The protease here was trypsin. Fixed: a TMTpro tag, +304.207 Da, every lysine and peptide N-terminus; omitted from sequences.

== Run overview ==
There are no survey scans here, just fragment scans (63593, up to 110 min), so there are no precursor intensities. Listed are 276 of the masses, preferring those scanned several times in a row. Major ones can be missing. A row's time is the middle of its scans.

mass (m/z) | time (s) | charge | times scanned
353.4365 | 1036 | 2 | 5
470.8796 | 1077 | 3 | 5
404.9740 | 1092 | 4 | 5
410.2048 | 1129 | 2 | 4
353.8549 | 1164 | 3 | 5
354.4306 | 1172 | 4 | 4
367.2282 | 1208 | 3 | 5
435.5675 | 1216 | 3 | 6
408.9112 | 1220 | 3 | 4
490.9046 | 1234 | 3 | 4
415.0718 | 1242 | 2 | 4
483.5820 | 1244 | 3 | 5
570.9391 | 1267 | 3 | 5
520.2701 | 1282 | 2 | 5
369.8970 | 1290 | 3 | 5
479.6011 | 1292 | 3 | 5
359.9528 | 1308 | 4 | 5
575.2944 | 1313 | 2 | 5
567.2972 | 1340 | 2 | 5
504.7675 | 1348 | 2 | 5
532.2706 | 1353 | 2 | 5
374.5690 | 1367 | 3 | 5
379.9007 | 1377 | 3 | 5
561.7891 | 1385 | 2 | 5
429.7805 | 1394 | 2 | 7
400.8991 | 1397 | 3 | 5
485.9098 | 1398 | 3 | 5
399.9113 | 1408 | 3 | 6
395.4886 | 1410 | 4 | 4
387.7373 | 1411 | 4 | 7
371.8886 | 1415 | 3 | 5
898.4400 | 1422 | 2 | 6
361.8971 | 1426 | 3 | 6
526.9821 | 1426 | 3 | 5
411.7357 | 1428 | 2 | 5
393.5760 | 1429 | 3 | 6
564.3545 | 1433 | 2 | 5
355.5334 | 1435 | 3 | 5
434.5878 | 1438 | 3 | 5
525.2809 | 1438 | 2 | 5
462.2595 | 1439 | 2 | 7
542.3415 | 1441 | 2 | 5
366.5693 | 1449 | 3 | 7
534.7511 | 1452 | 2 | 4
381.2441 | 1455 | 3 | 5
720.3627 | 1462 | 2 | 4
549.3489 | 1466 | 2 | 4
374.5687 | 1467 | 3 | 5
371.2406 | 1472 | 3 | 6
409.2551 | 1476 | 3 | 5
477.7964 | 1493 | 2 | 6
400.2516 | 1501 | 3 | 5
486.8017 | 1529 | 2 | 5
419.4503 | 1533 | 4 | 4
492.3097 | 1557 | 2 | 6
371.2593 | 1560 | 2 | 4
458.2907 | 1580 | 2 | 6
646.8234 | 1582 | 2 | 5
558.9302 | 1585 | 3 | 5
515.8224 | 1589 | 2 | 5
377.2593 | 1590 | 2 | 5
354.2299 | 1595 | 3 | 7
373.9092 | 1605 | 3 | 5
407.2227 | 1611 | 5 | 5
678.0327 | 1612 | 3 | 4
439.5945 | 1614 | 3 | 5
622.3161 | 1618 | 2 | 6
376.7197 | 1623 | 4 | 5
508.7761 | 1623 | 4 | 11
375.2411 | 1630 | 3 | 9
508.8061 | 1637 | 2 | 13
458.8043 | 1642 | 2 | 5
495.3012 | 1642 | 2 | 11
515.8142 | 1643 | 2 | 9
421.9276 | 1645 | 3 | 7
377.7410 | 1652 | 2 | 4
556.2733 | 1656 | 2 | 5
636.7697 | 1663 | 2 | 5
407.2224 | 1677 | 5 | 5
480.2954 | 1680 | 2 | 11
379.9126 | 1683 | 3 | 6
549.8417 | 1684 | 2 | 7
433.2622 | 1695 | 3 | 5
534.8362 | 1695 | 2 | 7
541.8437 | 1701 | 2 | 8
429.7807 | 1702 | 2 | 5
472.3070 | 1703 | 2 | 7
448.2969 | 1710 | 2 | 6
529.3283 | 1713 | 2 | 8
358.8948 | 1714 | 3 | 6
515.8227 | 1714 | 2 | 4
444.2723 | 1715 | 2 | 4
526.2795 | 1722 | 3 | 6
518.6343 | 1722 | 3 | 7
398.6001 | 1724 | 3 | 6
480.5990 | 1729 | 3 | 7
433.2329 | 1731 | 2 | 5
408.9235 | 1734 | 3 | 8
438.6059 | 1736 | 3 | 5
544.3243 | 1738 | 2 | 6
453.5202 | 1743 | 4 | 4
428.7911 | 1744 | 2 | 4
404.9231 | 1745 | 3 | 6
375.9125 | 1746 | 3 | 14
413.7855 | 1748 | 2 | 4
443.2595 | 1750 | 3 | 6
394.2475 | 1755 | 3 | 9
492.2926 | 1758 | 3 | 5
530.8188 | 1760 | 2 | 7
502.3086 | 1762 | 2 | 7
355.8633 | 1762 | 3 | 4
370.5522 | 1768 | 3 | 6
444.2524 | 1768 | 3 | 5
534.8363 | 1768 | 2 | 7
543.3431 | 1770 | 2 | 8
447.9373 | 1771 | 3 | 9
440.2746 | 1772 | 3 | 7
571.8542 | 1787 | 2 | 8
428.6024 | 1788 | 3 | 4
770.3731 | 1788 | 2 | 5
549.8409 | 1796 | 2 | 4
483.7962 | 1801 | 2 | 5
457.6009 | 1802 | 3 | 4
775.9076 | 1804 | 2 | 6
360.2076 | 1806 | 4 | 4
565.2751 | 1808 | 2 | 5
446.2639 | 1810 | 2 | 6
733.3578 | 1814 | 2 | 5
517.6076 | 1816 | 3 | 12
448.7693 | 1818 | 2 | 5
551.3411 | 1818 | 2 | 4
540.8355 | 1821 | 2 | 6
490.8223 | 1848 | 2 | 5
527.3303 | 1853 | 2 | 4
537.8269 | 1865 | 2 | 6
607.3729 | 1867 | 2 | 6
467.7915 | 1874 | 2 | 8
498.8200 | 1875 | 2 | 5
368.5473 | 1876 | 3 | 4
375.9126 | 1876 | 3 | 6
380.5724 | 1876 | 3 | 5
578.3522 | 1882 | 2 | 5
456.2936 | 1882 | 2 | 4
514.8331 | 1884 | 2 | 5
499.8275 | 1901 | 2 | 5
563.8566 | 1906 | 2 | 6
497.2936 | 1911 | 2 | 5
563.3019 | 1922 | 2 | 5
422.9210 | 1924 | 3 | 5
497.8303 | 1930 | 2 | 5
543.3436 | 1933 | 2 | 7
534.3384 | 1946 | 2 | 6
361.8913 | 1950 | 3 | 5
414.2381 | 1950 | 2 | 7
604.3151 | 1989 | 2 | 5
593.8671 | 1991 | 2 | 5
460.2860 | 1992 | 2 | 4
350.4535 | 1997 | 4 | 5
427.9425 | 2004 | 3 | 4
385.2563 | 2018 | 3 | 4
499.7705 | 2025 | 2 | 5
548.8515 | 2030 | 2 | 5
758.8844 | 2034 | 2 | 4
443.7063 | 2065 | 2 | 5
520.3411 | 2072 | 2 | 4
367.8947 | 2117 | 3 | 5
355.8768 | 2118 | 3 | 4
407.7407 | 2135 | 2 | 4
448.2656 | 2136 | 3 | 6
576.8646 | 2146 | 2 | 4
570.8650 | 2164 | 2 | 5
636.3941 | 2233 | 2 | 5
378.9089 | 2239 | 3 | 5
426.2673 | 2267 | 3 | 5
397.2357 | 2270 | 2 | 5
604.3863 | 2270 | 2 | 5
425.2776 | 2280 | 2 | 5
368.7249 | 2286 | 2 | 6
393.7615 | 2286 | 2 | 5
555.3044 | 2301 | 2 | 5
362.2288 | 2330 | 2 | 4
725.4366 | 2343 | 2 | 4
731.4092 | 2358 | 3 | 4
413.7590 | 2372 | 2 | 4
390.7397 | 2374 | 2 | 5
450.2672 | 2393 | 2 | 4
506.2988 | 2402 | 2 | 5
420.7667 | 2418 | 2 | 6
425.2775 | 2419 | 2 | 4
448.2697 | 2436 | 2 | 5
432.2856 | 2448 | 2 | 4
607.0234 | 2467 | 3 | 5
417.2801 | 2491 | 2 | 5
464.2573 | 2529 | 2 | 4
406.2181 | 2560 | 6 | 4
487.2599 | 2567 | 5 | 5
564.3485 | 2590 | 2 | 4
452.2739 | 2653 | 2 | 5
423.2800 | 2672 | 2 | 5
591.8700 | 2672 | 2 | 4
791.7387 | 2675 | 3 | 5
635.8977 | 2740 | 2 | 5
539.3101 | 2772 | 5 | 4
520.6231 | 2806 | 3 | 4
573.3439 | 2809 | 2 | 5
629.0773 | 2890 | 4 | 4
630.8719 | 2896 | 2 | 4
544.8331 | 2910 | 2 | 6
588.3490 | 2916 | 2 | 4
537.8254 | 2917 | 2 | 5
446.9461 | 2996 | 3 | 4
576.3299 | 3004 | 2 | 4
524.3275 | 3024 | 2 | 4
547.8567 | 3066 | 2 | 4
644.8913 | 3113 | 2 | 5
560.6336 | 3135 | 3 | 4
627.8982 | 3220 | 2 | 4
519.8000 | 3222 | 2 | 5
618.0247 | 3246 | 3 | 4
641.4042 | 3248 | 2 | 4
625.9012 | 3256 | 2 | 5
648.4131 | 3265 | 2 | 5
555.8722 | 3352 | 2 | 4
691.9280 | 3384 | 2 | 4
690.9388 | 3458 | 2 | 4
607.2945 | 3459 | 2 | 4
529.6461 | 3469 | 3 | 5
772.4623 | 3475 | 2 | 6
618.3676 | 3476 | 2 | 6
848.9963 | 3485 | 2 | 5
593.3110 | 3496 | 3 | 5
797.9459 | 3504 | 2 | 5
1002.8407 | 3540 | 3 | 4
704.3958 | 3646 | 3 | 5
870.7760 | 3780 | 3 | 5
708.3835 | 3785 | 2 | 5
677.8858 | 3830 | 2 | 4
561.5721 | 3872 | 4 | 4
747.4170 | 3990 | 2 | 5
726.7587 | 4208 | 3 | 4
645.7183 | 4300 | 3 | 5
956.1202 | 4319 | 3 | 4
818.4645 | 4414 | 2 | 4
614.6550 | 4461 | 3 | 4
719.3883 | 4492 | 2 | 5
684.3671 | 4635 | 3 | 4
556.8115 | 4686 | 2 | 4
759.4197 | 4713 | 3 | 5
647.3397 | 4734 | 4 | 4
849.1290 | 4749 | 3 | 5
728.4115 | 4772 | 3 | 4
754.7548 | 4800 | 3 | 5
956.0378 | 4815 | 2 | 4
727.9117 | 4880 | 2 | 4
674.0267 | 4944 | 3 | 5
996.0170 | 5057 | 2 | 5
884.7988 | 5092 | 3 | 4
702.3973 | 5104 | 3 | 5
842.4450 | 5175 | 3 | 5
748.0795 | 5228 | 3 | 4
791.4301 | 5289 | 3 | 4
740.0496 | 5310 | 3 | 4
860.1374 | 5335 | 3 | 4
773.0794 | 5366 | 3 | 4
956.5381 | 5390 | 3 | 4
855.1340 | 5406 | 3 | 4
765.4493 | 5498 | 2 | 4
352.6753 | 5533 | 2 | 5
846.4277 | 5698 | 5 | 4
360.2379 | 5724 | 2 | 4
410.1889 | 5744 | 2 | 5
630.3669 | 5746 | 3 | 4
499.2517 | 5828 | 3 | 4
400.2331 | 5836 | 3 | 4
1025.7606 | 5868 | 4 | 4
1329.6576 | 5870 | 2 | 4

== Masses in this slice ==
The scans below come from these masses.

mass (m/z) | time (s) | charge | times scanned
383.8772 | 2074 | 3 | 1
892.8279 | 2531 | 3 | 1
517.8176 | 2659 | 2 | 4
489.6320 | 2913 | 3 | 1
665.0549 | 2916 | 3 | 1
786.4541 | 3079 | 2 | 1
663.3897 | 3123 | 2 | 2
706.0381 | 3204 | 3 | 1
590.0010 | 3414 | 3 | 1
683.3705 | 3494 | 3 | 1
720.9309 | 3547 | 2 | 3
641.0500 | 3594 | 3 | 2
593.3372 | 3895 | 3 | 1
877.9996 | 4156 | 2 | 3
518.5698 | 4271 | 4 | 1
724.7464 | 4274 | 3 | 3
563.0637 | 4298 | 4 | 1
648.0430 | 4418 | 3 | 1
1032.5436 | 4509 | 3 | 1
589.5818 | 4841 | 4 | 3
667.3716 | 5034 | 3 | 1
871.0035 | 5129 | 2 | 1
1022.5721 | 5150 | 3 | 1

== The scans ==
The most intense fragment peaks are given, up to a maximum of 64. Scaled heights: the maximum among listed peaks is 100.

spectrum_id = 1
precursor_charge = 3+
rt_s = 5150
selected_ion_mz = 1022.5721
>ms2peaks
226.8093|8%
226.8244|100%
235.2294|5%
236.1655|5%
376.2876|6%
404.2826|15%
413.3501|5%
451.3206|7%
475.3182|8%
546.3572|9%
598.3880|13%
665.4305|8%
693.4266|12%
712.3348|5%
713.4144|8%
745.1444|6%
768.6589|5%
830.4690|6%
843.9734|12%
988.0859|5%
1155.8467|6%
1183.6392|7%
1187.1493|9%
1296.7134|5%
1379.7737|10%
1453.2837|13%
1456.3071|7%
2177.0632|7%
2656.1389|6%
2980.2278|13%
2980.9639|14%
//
Best match: VAAFPEGDKYPVVELEDFK (prob. 99%)
Peak identities: {"451.3206": "y1", "598.3880": "y2", "713.4144": "y3", "1379.7737": "y9", "1187.1493": "y15++", "404.2826": "b1", "475.3182": "b2", "546.3572": "b3", "693.4266": "b4", "843.9734": "b10++", "376.2876": "a1", "665.4305": "a4"}

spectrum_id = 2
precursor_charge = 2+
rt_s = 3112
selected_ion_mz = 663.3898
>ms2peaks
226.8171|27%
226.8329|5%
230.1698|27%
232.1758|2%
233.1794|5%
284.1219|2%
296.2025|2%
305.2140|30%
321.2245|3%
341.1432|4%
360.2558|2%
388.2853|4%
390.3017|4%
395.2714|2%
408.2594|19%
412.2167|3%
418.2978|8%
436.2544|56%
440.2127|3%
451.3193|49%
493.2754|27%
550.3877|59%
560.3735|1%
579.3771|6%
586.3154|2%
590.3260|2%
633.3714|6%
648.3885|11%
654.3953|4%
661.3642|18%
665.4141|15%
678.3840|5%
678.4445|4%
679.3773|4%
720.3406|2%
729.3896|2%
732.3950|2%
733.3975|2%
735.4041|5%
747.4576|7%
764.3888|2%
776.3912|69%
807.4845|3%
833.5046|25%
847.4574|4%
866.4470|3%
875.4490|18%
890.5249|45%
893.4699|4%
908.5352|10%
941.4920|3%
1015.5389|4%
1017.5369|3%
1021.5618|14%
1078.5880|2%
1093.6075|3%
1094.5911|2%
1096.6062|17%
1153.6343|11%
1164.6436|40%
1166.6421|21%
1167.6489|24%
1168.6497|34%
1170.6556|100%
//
Best match: MGPADVK (prob. 99%)
Peak identities: {"451.3193": "y1", "550.3877": "y2", "665.4141": "y3", "833.5046": "y5", "890.5249": "y6", "436.2544": "b1", "493.2754": "b2", "590.3260": "b3", "661.3642": "b4", "776.3912": "b5", "648.3885": "y3-NH3", "408.2594": "a1", "633.3714": "a4", "284.1219": "internal-PAD", "341.1432": "internal-GPAD", "305.2140": "tag ion"}

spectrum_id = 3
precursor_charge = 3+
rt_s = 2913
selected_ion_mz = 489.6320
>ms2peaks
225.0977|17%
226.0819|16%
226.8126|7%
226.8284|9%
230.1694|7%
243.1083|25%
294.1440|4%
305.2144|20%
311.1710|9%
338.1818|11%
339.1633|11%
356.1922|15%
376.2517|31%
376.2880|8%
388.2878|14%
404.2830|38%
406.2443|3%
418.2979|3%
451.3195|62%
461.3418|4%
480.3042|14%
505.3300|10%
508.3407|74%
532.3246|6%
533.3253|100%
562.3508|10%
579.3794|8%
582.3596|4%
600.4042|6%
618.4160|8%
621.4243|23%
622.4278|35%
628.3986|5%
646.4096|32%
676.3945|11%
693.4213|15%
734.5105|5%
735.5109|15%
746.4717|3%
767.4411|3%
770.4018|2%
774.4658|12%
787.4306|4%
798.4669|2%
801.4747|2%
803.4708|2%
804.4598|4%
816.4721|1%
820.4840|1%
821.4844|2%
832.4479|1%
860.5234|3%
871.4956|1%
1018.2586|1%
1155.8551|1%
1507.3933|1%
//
Best match: VELQNQK (prob. 99%)
Peak identities: {"451.3195": "y1", "579.3794": "y2", "693.4213": "y3", "821.4844": "y4", "404.2830": "b1", "533.3253": "b2", "646.4096": "b3", "774.4658": "b4", "562.3508": "y2-NH3", "676.3945": "y3-NH3", "803.4708": "y4-H2O", "804.4598": "y4-NH3", "628.3986": "b3-H2O", "376.2880": "a1", "505.3300": "a2", "618.4160": "a3", "746.4717": "a4", "243.1083": "internal-QN", "356.1922": "internal-LQN", "305.2144": "tag ion"}

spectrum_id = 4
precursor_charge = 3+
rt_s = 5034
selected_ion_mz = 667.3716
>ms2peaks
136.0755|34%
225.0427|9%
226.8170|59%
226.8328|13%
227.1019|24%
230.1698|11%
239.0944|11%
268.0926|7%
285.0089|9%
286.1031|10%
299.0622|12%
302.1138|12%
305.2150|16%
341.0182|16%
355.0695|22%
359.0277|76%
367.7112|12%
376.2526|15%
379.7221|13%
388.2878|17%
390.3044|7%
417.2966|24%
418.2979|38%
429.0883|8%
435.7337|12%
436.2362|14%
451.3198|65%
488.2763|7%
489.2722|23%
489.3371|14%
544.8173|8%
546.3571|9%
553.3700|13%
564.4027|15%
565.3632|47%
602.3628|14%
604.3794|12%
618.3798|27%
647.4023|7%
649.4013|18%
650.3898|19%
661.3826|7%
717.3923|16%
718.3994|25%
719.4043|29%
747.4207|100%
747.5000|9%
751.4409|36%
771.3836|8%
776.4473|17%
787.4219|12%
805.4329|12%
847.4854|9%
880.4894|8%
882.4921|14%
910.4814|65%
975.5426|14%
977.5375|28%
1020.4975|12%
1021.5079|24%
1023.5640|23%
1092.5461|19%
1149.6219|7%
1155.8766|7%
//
Best match: ALEEYLPEWNK (prob. 99%)
Peak identities: {"451.3198": "y1", "565.3632": "y2", "751.4409": "y3", "880.4894": "y4", "977.5375": "y5", "489.2722": "y5++", "376.2526": "b1", "489.3371": "b2", "618.3798": "b3", "747.4207": "b4", "910.4814": "b5", "1023.5640": "b6", "367.7112": "y3-NH3++", "882.4921": "a5", "136.0755": "imm(Y)", "305.2150": "tag ion"}

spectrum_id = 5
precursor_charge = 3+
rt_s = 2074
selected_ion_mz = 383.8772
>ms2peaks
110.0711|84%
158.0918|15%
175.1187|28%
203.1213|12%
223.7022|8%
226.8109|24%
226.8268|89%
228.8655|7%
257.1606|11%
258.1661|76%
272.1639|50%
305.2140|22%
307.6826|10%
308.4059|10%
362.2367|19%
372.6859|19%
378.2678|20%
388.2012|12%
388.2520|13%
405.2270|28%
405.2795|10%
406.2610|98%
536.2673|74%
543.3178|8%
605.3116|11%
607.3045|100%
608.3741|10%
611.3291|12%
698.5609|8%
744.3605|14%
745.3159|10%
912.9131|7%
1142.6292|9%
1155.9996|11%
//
Best match: THAMMVR (prob. 99%)
Peak identities: {"175.1187": "y1", "405.2270": "y3", "536.2673": "y4", "607.3045": "y5", "744.3605": "y6", "372.6859": "y6++", "406.2610": "b1", "543.3178": "b2", "272.1639": "b2++", "307.6826": "b3++", "158.0918": "y1-NH3", "257.1606": "y2-NH3", "388.2012": "y3-NH3", "378.2678": "a1", "110.0711": "imm(H)", "305.2140": "tag ion"}

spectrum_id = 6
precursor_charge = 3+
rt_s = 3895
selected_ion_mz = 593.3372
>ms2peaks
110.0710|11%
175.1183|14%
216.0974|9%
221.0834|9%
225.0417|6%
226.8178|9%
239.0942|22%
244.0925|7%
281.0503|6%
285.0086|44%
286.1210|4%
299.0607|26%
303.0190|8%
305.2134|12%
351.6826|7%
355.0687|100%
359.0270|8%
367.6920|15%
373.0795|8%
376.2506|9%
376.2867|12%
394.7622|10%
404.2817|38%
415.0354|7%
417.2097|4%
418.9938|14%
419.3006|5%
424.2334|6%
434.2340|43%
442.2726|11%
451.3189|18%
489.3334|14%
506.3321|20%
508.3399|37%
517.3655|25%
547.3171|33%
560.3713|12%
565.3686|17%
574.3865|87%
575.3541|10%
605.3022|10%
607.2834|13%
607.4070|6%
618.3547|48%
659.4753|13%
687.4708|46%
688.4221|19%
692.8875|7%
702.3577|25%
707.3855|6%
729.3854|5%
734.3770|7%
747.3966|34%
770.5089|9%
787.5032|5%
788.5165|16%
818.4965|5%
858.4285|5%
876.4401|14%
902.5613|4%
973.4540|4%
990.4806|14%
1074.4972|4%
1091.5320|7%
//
Best match: VIGITNEEAISTAR (prob. 99%)
Peak identities: {"175.1183": "y1", "434.2340": "y4", "547.3171": "y5", "618.3547": "y6", "747.3966": "y7", "876.4401": "y8", "990.4806": "y9", "1091.5320": "y10", "404.2817": "b1", "517.3655": "b2", "574.3865": "b3", "687.4708": "b4", "788.5165": "b5", "902.5613": "b6", "417.2097": "y4-NH3", "729.3854": "y7-H2O", "858.4285": "y8-H2O", "973.4540": "y9-NH3", "1074.4972": "y10-NH3", "770.5089": "b5-H2O", "376.2867": "a1", "659.4753": "a4", "216.0974": "internal-TN", "244.0925": "internal-NE", "305.2134": "tag ion"}

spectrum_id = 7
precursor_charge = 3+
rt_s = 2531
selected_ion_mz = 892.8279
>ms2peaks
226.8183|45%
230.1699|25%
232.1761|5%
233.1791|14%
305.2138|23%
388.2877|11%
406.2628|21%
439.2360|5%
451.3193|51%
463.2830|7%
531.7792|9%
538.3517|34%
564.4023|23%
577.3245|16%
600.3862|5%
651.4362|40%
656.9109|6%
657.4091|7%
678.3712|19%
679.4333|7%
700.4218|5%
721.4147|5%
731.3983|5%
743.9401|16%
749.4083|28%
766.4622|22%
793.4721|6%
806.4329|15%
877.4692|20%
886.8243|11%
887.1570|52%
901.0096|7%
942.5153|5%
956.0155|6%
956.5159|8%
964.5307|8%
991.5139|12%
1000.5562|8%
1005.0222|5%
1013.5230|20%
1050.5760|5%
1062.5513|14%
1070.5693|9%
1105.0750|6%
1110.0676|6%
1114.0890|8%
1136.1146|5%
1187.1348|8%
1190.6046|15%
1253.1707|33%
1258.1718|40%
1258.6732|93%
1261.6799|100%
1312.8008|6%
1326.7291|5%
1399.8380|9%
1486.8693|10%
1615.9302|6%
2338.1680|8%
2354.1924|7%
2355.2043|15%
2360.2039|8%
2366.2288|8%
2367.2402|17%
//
Best match: TGNTAGANAQSSNKDLSK (prob. 99%)
Peak identities: {"451.3193": "y1", "538.3517": "y2", "651.4362": "y3", "766.4622": "y4", "1312.8008": "y6", "656.9109": "y6++", "1399.8380": "y7", "700.4218": "y7++", "1486.8693": "y8", "743.9401": "y8++", "964.5307": "y13++", "1050.5760": "y15++", "1136.1146": "y17++", "406.2628": "b1", "463.2830": "b2", "577.3245": "b3", "678.3712": "b4", "749.4083": "b5", "806.4329": "b6", "877.4692": "b7", "991.5139": "b8", "1062.5513": "b9", "1190.6046": "b10", "956.0155": "b14++", "1013.5230": "b15++", "731.3983": "b5-H2O", "1005.0222": "b15-NH3++", "1105.0750": "b17-NH3++", "721.4147": "a5", "886.8243": "p-H2O+++", "887.1570": "p-NH3+++", "305.2138": "tag ion", "657.4091": "y6++ isotope", "956.5159": "b14++ isotope"}

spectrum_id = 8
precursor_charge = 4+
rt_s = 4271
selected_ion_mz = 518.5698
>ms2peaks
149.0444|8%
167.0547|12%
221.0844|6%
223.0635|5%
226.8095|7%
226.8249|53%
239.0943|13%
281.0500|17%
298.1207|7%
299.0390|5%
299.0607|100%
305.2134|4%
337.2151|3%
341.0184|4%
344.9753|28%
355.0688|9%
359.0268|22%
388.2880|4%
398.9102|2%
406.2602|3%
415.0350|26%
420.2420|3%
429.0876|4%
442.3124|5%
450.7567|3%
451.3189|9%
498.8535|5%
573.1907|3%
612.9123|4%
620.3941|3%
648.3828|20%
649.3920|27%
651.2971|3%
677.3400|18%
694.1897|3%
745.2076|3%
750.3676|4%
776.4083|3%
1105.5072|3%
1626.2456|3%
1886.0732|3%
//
Best match: DQEVADLLKK (prob. 90%)
Peak identities: {"451.3189": "y1", "442.3124": "y2++", "498.8535": "y3++", "612.9123": "y5++", "420.2420": "b1", "677.3400": "b3", "776.4083": "b4", "305.2134": "tag ion"}

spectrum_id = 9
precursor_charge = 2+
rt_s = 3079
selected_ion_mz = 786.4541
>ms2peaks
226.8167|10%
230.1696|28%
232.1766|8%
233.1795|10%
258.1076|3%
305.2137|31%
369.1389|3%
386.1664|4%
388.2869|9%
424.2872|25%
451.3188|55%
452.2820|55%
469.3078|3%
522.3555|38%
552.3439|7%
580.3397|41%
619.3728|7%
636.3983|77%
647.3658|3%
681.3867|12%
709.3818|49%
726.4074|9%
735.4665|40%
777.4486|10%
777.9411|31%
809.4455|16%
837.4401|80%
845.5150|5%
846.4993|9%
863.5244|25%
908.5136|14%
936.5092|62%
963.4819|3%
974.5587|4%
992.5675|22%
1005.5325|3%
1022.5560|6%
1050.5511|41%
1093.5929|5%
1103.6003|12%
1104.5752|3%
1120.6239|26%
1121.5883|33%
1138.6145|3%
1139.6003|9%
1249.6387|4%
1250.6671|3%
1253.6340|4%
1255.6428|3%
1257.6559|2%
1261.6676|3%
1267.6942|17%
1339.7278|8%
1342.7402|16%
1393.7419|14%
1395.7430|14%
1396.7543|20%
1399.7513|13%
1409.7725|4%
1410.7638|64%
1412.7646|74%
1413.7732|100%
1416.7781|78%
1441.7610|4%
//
Best match: FQEQVNAK (prob. 99%)
Peak identities: {"451.3188": "y1", "522.3555": "y2", "636.3983": "y3", "735.4665": "y4", "863.5244": "y5", "992.5675": "y6", "1120.6239": "y7", "452.2820": "b1", "580.3397": "b2", "709.3818": "b3", "837.4401": "b4", "936.5092": "b5", "1050.5511": "b6", "1121.5883": "b7", "619.3728": "y3-NH3", "846.4993": "y5-NH3", "974.5587": "y6-H2O", "424.2872": "a1", "552.3439": "a2", "681.3867": "a3", "809.4455": "a4", "908.5136": "a5", "1022.5560": "a6", "1093.5929": "a7", "777.4486": "p-H2O++", "777.9411": "p-NH3++", "258.1076": "internal-QE", "386.1664": "internal-QEQ", "305.2137": "tag ion"}

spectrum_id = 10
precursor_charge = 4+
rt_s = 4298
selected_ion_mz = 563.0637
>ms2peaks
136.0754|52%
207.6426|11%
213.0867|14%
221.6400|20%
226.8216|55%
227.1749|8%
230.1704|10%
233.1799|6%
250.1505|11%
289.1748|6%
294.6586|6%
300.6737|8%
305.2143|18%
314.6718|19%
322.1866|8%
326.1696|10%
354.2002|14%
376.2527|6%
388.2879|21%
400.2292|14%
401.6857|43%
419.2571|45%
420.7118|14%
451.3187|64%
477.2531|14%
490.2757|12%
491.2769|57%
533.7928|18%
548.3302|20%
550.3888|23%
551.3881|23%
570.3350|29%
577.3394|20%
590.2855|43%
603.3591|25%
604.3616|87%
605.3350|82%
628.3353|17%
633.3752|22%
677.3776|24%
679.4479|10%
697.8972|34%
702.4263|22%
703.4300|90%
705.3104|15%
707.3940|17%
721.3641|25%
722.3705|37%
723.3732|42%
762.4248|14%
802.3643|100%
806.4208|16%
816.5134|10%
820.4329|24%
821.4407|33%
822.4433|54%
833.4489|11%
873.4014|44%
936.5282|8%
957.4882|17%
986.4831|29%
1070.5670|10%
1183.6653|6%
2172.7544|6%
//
Best match: HGEPDLLLLSYHGIPQR (prob. 99%)
Peak identities: {"400.2292": "y3", "570.3350": "y5", "707.3940": "y6", "354.2002": "y6++", "957.4882": "y8", "1070.5670": "y9", "1183.6653": "y10", "221.6400": "b1++", "250.1505": "b2++", "628.3353": "b3", "314.6718": "b3++", "420.7118": "b5++", "477.2531": "b6++", "533.7928": "b7++", "136.0754": "imm(Y)", "305.2143": "tag ion"}
Looks chimeric with: ADIVIAPDMHFR (3+, m/z 563.64): y2 322.1866, b2 491.2769, y4 590.2855, b3 604.3616, b4 703.4300, y5 705.3104, y6 802.3643, b5 816.5134, y7 873.4014, y8 986.4831

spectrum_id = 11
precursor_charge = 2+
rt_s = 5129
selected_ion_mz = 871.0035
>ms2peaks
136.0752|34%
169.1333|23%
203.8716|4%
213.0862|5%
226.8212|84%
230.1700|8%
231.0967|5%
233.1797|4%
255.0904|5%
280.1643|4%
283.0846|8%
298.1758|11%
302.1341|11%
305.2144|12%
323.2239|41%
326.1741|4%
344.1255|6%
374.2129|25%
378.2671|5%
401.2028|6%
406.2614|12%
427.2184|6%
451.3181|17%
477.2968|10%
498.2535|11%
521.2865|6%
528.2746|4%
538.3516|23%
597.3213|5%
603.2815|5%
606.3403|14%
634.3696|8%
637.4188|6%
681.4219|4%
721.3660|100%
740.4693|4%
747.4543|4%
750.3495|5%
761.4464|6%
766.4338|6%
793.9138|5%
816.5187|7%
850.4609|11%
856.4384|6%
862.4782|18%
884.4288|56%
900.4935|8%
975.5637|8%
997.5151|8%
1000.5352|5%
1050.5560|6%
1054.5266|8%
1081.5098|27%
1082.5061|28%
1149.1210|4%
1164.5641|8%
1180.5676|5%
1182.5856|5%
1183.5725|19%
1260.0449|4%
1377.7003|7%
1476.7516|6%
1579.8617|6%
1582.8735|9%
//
Best match: TDIIDIWEK (prob. 90%)
Peak identities: {"451.3181": "y1", "766.4338": "y3", "406.2614": "b1", "521.2865": "b2", "634.3696": "b3", "747.4543": "b4", "862.4782": "b5", "975.5637": "b6", "378.2671": "a1", "305.2144": "tag ion"}

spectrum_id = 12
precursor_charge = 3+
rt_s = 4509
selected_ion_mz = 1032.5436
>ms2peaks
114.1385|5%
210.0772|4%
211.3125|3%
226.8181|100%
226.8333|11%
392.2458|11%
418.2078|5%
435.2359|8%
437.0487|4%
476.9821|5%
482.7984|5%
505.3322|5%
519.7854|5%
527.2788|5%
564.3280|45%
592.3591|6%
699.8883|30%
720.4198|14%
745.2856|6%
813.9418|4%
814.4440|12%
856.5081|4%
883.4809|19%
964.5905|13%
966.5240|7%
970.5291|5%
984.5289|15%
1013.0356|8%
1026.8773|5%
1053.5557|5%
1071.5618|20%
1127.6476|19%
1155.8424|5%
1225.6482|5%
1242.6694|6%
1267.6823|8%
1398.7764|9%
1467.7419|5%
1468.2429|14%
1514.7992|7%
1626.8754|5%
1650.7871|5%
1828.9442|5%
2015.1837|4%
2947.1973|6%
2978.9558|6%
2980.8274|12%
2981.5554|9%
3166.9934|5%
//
Best match: SLSQYTSPVSDLDGVDYPKPYR (prob. 99%)
Peak identities: {"435.2359": "y3", "964.5905": "y5", "482.7984": "y5++", "1127.6476": "y6", "564.3280": "y6++", "1242.6694": "y7", "1398.7764": "y9", "699.8883": "y9++", "1626.8754": "y11", "813.9418": "y11++", "1828.9442": "y13", "1013.0356": "y15++", "392.2458": "b1", "505.3322": "b2", "592.3591": "b3", "720.4198": "b4", "883.4809": "b5", "984.5289": "b6", "1071.5618": "b7", "1267.6823": "b9", "418.2078": "y3-NH3", "1225.6482": "y7-NH3", "966.5240": "b6-H2O", "1053.5557": "b7-H2O", "1026.8773": "p-NH3+++"}

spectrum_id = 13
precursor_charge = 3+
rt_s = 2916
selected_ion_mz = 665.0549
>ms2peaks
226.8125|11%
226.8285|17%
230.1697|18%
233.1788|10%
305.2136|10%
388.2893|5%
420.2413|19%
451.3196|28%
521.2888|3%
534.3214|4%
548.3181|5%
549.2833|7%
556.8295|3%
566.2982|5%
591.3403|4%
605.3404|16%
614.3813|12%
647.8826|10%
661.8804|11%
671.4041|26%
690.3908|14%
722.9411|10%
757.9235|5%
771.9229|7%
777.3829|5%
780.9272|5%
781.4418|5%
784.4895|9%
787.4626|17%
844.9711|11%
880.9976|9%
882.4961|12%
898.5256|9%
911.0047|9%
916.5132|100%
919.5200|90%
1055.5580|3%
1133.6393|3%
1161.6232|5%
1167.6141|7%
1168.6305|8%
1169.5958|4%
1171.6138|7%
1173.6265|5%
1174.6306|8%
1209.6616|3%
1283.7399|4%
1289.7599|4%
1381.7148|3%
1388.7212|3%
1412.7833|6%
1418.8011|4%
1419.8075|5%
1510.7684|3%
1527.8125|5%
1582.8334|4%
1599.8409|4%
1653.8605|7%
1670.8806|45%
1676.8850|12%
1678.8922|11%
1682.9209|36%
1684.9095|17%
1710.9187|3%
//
Best match: DEGGKNLGYK (prob. 99%)
Peak identities: {"451.3196": "y1", "614.3813": "y2", "671.4041": "y3", "784.4895": "y4", "898.5256": "y5", "722.9411": "y8++", "787.4626": "y9++", "420.2413": "b1", "549.2833": "b2", "548.3181": "b5++", "1209.6616": "b6", "605.3404": "b6++", "661.8804": "b7++", "690.3908": "b8++", "771.9229": "b9++", "521.2888": "a2", "305.2136": "tag ion"}

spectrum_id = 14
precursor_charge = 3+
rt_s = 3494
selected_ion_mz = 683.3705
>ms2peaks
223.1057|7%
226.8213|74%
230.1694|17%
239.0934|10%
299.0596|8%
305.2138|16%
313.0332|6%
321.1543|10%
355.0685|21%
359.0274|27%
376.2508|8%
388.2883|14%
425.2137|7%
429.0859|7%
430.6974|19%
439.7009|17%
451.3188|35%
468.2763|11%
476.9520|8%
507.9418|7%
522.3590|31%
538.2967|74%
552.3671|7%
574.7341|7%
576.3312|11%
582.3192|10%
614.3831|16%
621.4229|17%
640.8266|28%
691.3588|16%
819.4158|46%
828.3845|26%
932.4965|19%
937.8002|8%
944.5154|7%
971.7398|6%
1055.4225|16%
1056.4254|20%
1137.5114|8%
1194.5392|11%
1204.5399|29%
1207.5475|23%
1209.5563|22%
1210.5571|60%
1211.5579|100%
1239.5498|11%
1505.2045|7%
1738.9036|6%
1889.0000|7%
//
Best match: AEADQIYNAM[+15.9949]VAK (prob. 99%)
Peak identities: {"451.3188": "y1", "522.3590": "y2", "621.4229": "y3", "376.2508": "b1", "576.3312": "b3", "691.3588": "b4", "819.4158": "b5", "932.4965": "b6", "305.2138": "tag ion"}

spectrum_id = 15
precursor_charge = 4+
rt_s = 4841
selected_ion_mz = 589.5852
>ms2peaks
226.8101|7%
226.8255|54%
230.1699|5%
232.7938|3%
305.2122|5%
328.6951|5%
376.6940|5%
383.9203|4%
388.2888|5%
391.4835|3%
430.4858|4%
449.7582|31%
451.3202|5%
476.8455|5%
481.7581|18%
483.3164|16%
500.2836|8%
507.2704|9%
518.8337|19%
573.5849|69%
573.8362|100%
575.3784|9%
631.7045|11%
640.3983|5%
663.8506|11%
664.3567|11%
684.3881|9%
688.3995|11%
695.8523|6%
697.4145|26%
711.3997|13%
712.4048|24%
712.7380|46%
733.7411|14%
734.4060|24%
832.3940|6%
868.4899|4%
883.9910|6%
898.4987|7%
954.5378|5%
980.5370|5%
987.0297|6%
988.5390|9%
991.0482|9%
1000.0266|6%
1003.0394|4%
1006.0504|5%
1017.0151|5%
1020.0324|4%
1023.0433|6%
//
Best match: LKDALEDLEREM[+15.9949]IR (prob. 90%)
Peak identities: {"481.7581": "y7++", "695.8523": "y11++", "483.3164": "b3++", "518.8337": "b4++", "575.3784": "b5++", "697.4145": "b7++", "500.2836": "y4-CH4SO", "832.3940": "y6-NH3", "449.7582": "y7-CH4SO++", "663.8506": "y11-CH4SO++", "573.5849": "p-CH4SO++++", "305.2122": "tag ion", "573.8362": "p-CH4SO++++ isotope", "664.3567": "y11-CH4SO++ isotope"}

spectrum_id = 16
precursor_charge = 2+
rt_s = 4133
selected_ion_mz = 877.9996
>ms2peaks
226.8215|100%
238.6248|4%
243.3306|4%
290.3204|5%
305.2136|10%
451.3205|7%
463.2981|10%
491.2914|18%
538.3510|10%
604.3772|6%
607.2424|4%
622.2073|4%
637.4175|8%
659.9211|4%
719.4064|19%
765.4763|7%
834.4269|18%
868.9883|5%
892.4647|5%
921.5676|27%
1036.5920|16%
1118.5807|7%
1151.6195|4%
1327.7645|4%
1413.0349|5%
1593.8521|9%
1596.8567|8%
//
Best match: WIDN[+0.9840]GVQVSK (prob. 99%)
Peak identities: {"451.3205": "y1", "538.3510": "y2", "637.4175": "y3", "765.4763": "y4", "921.5676": "y6", "1036.5920": "y7", "1151.6195": "y8", "491.2914": "b1", "604.3772": "b2", "719.4064": "b3", "834.4269": "b4", "1118.5807": "b7", "463.2981": "a1", "868.9883": "p-H2O++", "305.2136": "tag ion"}

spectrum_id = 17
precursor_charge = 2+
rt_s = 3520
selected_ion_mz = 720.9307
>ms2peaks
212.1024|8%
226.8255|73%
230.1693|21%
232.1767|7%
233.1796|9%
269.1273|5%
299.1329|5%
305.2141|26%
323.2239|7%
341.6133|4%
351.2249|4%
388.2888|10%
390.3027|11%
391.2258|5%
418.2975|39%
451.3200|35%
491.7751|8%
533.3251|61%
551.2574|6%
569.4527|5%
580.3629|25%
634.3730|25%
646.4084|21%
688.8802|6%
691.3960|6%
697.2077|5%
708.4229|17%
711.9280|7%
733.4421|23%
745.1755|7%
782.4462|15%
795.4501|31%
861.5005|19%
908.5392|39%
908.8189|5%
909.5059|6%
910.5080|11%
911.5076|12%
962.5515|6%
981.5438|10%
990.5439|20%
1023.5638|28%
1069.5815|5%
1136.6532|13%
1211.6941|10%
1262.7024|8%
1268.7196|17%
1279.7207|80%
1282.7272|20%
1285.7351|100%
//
Best match: LDLSQEK (prob. 99%)
Peak identities: {"451.3200": "y1", "580.3629": "y2", "708.4229": "y3", "795.4501": "y4", "908.5392": "y5", "1023.5638": "y6", "418.2975": "b1", "533.3251": "b2", "646.4084": "b3", "733.4421": "b4", "861.5005": "b5", "990.5439": "b6", "691.3960": "y3-NH3", "390.3027": "a1", "962.5515": "a6", "711.9280": "p-H2O++", "305.2141": "tag ion"}

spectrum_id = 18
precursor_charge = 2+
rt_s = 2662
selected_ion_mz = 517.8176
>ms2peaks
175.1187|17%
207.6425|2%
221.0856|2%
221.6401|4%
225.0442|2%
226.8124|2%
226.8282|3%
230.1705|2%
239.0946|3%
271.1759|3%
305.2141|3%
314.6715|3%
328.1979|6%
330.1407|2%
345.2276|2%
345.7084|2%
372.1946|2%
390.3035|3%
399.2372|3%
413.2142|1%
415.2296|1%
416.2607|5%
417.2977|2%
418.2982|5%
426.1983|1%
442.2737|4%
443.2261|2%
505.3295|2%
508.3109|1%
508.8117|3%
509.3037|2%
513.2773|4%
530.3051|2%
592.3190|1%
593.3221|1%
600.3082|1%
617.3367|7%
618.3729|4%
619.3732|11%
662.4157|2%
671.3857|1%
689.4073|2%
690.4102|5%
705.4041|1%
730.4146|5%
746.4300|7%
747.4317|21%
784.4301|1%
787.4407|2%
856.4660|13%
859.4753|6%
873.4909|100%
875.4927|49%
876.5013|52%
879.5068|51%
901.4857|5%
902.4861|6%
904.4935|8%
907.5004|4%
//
Best match: LSNAGIR (prob. 99%)
Peak identities: {"175.1187": "y1", "345.2276": "y3", "416.2607": "y4", "530.3051": "y5", "617.3367": "y6", "418.2982": "b1", "505.3295": "b2", "619.3732": "b3", "690.4102": "b4", "747.4317": "b5", "271.1759": "y2-NH3", "328.1979": "y3-NH3", "399.2372": "y4-NH3", "513.2773": "y5-NH3", "600.3082": "y6-NH3", "390.3035": "a1", "662.4157": "a4", "508.8117": "p-H2O++", "509.3037": "p-NH3++", "330.1407": "internal-SNAG", "305.2141": "tag ion"}

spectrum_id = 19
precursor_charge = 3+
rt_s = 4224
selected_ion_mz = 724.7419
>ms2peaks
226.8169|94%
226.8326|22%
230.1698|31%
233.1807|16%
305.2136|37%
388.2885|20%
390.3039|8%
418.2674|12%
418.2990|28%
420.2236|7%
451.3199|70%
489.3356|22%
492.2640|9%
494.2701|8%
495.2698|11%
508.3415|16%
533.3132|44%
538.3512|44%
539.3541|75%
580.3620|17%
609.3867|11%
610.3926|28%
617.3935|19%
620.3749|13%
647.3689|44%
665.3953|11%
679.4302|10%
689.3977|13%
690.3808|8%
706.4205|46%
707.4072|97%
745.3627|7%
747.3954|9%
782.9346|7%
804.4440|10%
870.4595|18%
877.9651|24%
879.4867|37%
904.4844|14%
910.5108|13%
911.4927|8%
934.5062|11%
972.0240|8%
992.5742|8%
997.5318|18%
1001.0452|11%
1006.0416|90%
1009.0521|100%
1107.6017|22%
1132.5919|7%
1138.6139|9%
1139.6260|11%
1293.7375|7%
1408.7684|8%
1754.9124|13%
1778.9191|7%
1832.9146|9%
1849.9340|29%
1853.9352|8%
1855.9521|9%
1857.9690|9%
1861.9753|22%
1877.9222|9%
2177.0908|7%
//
Best match: LAQFDLDTERVEK (prob. 99%)
Peak identities: {"451.3199": "y1", "580.3620": "y2", "679.4302": "y3", "418.2674": "y4++", "533.3132": "y6++", "1293.7375": "y8", "647.3689": "y8++", "1408.7684": "y9", "1754.9124": "y12", "877.9651": "y12++", "418.2990": "b1", "489.3356": "b2", "617.3935": "b3", "879.4867": "b5", "992.5742": "b6", "1107.6017": "b7", "747.3954": "b10++", "390.3039": "a1", "305.2136": "tag ion"}

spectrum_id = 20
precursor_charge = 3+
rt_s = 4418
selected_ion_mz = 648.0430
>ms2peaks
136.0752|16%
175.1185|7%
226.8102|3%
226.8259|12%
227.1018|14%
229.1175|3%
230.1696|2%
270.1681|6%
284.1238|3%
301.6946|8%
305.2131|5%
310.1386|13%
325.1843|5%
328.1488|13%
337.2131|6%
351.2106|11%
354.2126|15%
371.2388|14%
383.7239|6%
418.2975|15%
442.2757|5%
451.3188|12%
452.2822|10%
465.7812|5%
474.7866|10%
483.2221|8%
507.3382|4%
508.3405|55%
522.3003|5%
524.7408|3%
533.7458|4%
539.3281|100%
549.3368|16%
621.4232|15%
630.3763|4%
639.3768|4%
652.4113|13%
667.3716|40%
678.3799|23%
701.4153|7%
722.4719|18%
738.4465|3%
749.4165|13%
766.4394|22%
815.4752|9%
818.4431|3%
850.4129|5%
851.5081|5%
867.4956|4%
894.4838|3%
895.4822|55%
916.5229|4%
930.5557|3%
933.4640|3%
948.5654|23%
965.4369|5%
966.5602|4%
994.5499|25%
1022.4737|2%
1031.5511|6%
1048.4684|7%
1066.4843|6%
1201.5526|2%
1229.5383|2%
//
Best match: FSQVEVPETLGK (prob. 99%)
Peak identities: {"451.3188": "y1", "508.3405": "y2", "621.4232": "y3", "722.4719": "y4", "851.5081": "y5", "948.5654": "y6", "474.7866": "y6++", "452.2822": "b1", "667.3716": "b3", "766.4394": "b4", "895.4822": "b5", "994.5499": "b6", "930.5557": "y6-H2O", "465.7812": "y6-H2O++", "749.4165": "b4-NH3", "639.3768": "a3", "738.4465": "a4", "966.5602": "a6", "227.1018": "internal-PE", "229.1175": "internal-VE", "310.1386": "internal-PET-H2O", "328.1488": "internal-PET", "305.2131": "tag ion"}

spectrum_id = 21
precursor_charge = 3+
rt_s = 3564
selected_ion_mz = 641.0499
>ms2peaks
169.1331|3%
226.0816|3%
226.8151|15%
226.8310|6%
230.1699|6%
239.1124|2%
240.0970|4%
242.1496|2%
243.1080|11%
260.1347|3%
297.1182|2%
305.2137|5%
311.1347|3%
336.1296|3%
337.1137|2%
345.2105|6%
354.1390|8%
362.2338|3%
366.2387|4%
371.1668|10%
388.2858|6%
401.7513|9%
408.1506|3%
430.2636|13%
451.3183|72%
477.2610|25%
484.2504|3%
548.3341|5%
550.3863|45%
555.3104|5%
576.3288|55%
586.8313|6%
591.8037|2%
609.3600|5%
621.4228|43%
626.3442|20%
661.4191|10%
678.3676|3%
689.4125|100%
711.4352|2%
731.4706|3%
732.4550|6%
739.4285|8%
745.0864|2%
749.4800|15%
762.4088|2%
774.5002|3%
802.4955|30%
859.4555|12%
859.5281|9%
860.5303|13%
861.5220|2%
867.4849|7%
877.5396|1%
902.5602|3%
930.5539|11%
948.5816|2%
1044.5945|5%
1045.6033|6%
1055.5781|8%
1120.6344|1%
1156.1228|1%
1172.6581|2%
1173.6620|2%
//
Best match: GDVIIGANQQAVK (prob. 99%)
Peak identities: {"451.3183": "y1", "550.3863": "y2", "621.4228": "y3", "749.4800": "y4", "877.5396": "y5", "362.2338": "b1", "477.2610": "b2", "576.3288": "b3", "689.4125": "b4", "802.4955": "b5", "930.5539": "b7", "1044.5945": "b8", "1172.6581": "b9", "731.4706": "y4-H2O", "732.4550": "y4-NH3", "548.3341": "a3", "661.4191": "a4", "774.5002": "a5", "902.5602": "a7", "242.1496": "internal-IGA", "243.1080": "internal-NQ", "371.1668": "internal-NQQ", "305.2137": "tag ion", "1045.6033": "b8 isotope", "1173.6620": "b9 isotope"}

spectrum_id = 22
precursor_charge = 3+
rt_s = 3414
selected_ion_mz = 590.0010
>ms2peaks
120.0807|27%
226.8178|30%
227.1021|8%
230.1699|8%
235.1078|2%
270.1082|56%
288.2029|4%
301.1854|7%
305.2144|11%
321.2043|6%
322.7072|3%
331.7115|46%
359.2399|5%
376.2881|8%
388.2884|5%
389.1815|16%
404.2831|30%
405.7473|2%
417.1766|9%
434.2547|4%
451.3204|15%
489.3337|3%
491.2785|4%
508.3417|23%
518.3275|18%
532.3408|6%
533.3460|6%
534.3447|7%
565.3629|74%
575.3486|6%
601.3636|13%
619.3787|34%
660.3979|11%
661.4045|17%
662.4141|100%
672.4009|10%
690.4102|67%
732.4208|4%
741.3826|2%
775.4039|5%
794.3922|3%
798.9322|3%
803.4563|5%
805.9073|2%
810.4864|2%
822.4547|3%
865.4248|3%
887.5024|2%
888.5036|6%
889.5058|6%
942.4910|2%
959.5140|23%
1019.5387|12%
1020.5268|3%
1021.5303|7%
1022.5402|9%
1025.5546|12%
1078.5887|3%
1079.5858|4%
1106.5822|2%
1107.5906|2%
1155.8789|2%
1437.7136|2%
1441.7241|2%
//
Best match: VNTAPGDFPGGK (prob. 99%)
Peak identities: {"451.3204": "y1", "508.3417": "y2", "565.3629": "y3", "662.4141": "y4", "331.7115": "y4++", "1078.5887": "y8", "404.2831": "b1", "518.3275": "b2", "619.3787": "b3", "690.4102": "b4", "959.5140": "b7", "1106.5822": "b8", "601.3636": "b3-H2O", "672.4009": "b4-H2O", "942.4910": "b7-NH3", "376.2881": "a1", "270.1082": "internal-PGD", "417.1766": "internal-PGDF", "120.0807": "imm(F)", "305.2144": "tag ion", "1079.5858": "y8 isotope", "1107.5906": "b8 isotope"}

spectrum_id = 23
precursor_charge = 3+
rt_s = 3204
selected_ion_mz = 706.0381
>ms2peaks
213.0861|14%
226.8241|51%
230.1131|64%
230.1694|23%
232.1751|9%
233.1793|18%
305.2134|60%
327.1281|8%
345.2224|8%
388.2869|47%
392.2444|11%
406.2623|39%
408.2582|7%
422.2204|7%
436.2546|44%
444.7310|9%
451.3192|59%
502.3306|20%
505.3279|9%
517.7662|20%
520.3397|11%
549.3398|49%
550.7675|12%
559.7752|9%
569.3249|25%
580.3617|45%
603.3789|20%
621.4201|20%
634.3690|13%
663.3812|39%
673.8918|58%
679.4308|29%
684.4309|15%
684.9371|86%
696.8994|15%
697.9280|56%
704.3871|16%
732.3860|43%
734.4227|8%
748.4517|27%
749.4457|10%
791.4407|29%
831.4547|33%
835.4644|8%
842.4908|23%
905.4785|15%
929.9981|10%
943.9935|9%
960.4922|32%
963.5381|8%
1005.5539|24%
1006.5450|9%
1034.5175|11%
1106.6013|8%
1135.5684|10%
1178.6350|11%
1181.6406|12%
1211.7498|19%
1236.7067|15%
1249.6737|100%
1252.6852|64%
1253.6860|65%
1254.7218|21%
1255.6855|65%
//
Best match: MINQNETMTSKPN (prob. 99%)
Peak identities: {"230.1131": "y2", "749.4457": "y4", "436.2546": "b1", "549.3398": "b2", "663.3812": "b3", "791.4407": "b4", "905.4785": "b5", "1034.5175": "b6", "1135.5684": "b7", "943.9935": "b11++", "213.0861": "y2-NH3", "963.5381": "y6-H2O", "408.2582": "a1", "305.2134": "tag ion"}

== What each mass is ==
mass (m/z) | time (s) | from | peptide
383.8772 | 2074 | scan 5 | THAMMVR
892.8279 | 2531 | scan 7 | TGNTAGANAQSSNKDLSK
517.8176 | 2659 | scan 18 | LSNAGIR
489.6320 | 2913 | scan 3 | VELQNQK
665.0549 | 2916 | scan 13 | DEGGKNLGYK
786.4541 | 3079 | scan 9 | FQEQVNAK
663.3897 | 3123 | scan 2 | MGPADVK
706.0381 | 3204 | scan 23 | MINQNETMTSKPN
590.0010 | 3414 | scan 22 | VNTAPGDFPGGK
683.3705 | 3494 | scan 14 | AEADQIYNAM[+15.9949]VAK
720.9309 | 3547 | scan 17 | LDLSQEK
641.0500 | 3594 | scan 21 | GDVIIGANQQAVK
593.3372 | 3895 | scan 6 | VIGITNEEAISTAR
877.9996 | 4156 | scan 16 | WIDN[+0.9840]GVQVSK
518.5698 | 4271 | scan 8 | DQEVADLLKK
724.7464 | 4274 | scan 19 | LAQFDLDTERVEK
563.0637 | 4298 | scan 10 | HGEPDLLLLSYHGIPQR
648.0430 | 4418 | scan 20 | FSQVEVPETLGK
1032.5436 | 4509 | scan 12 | SLSQYTSPVSDLDGVDYPKPYR
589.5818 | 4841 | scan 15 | LKDALEDLEREM[+15.9949]IR
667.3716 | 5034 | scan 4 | ALEEYLPEWNK
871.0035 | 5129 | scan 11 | TDIIDIWEK
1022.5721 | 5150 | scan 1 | VAAFPEGDKYPVVELEDFK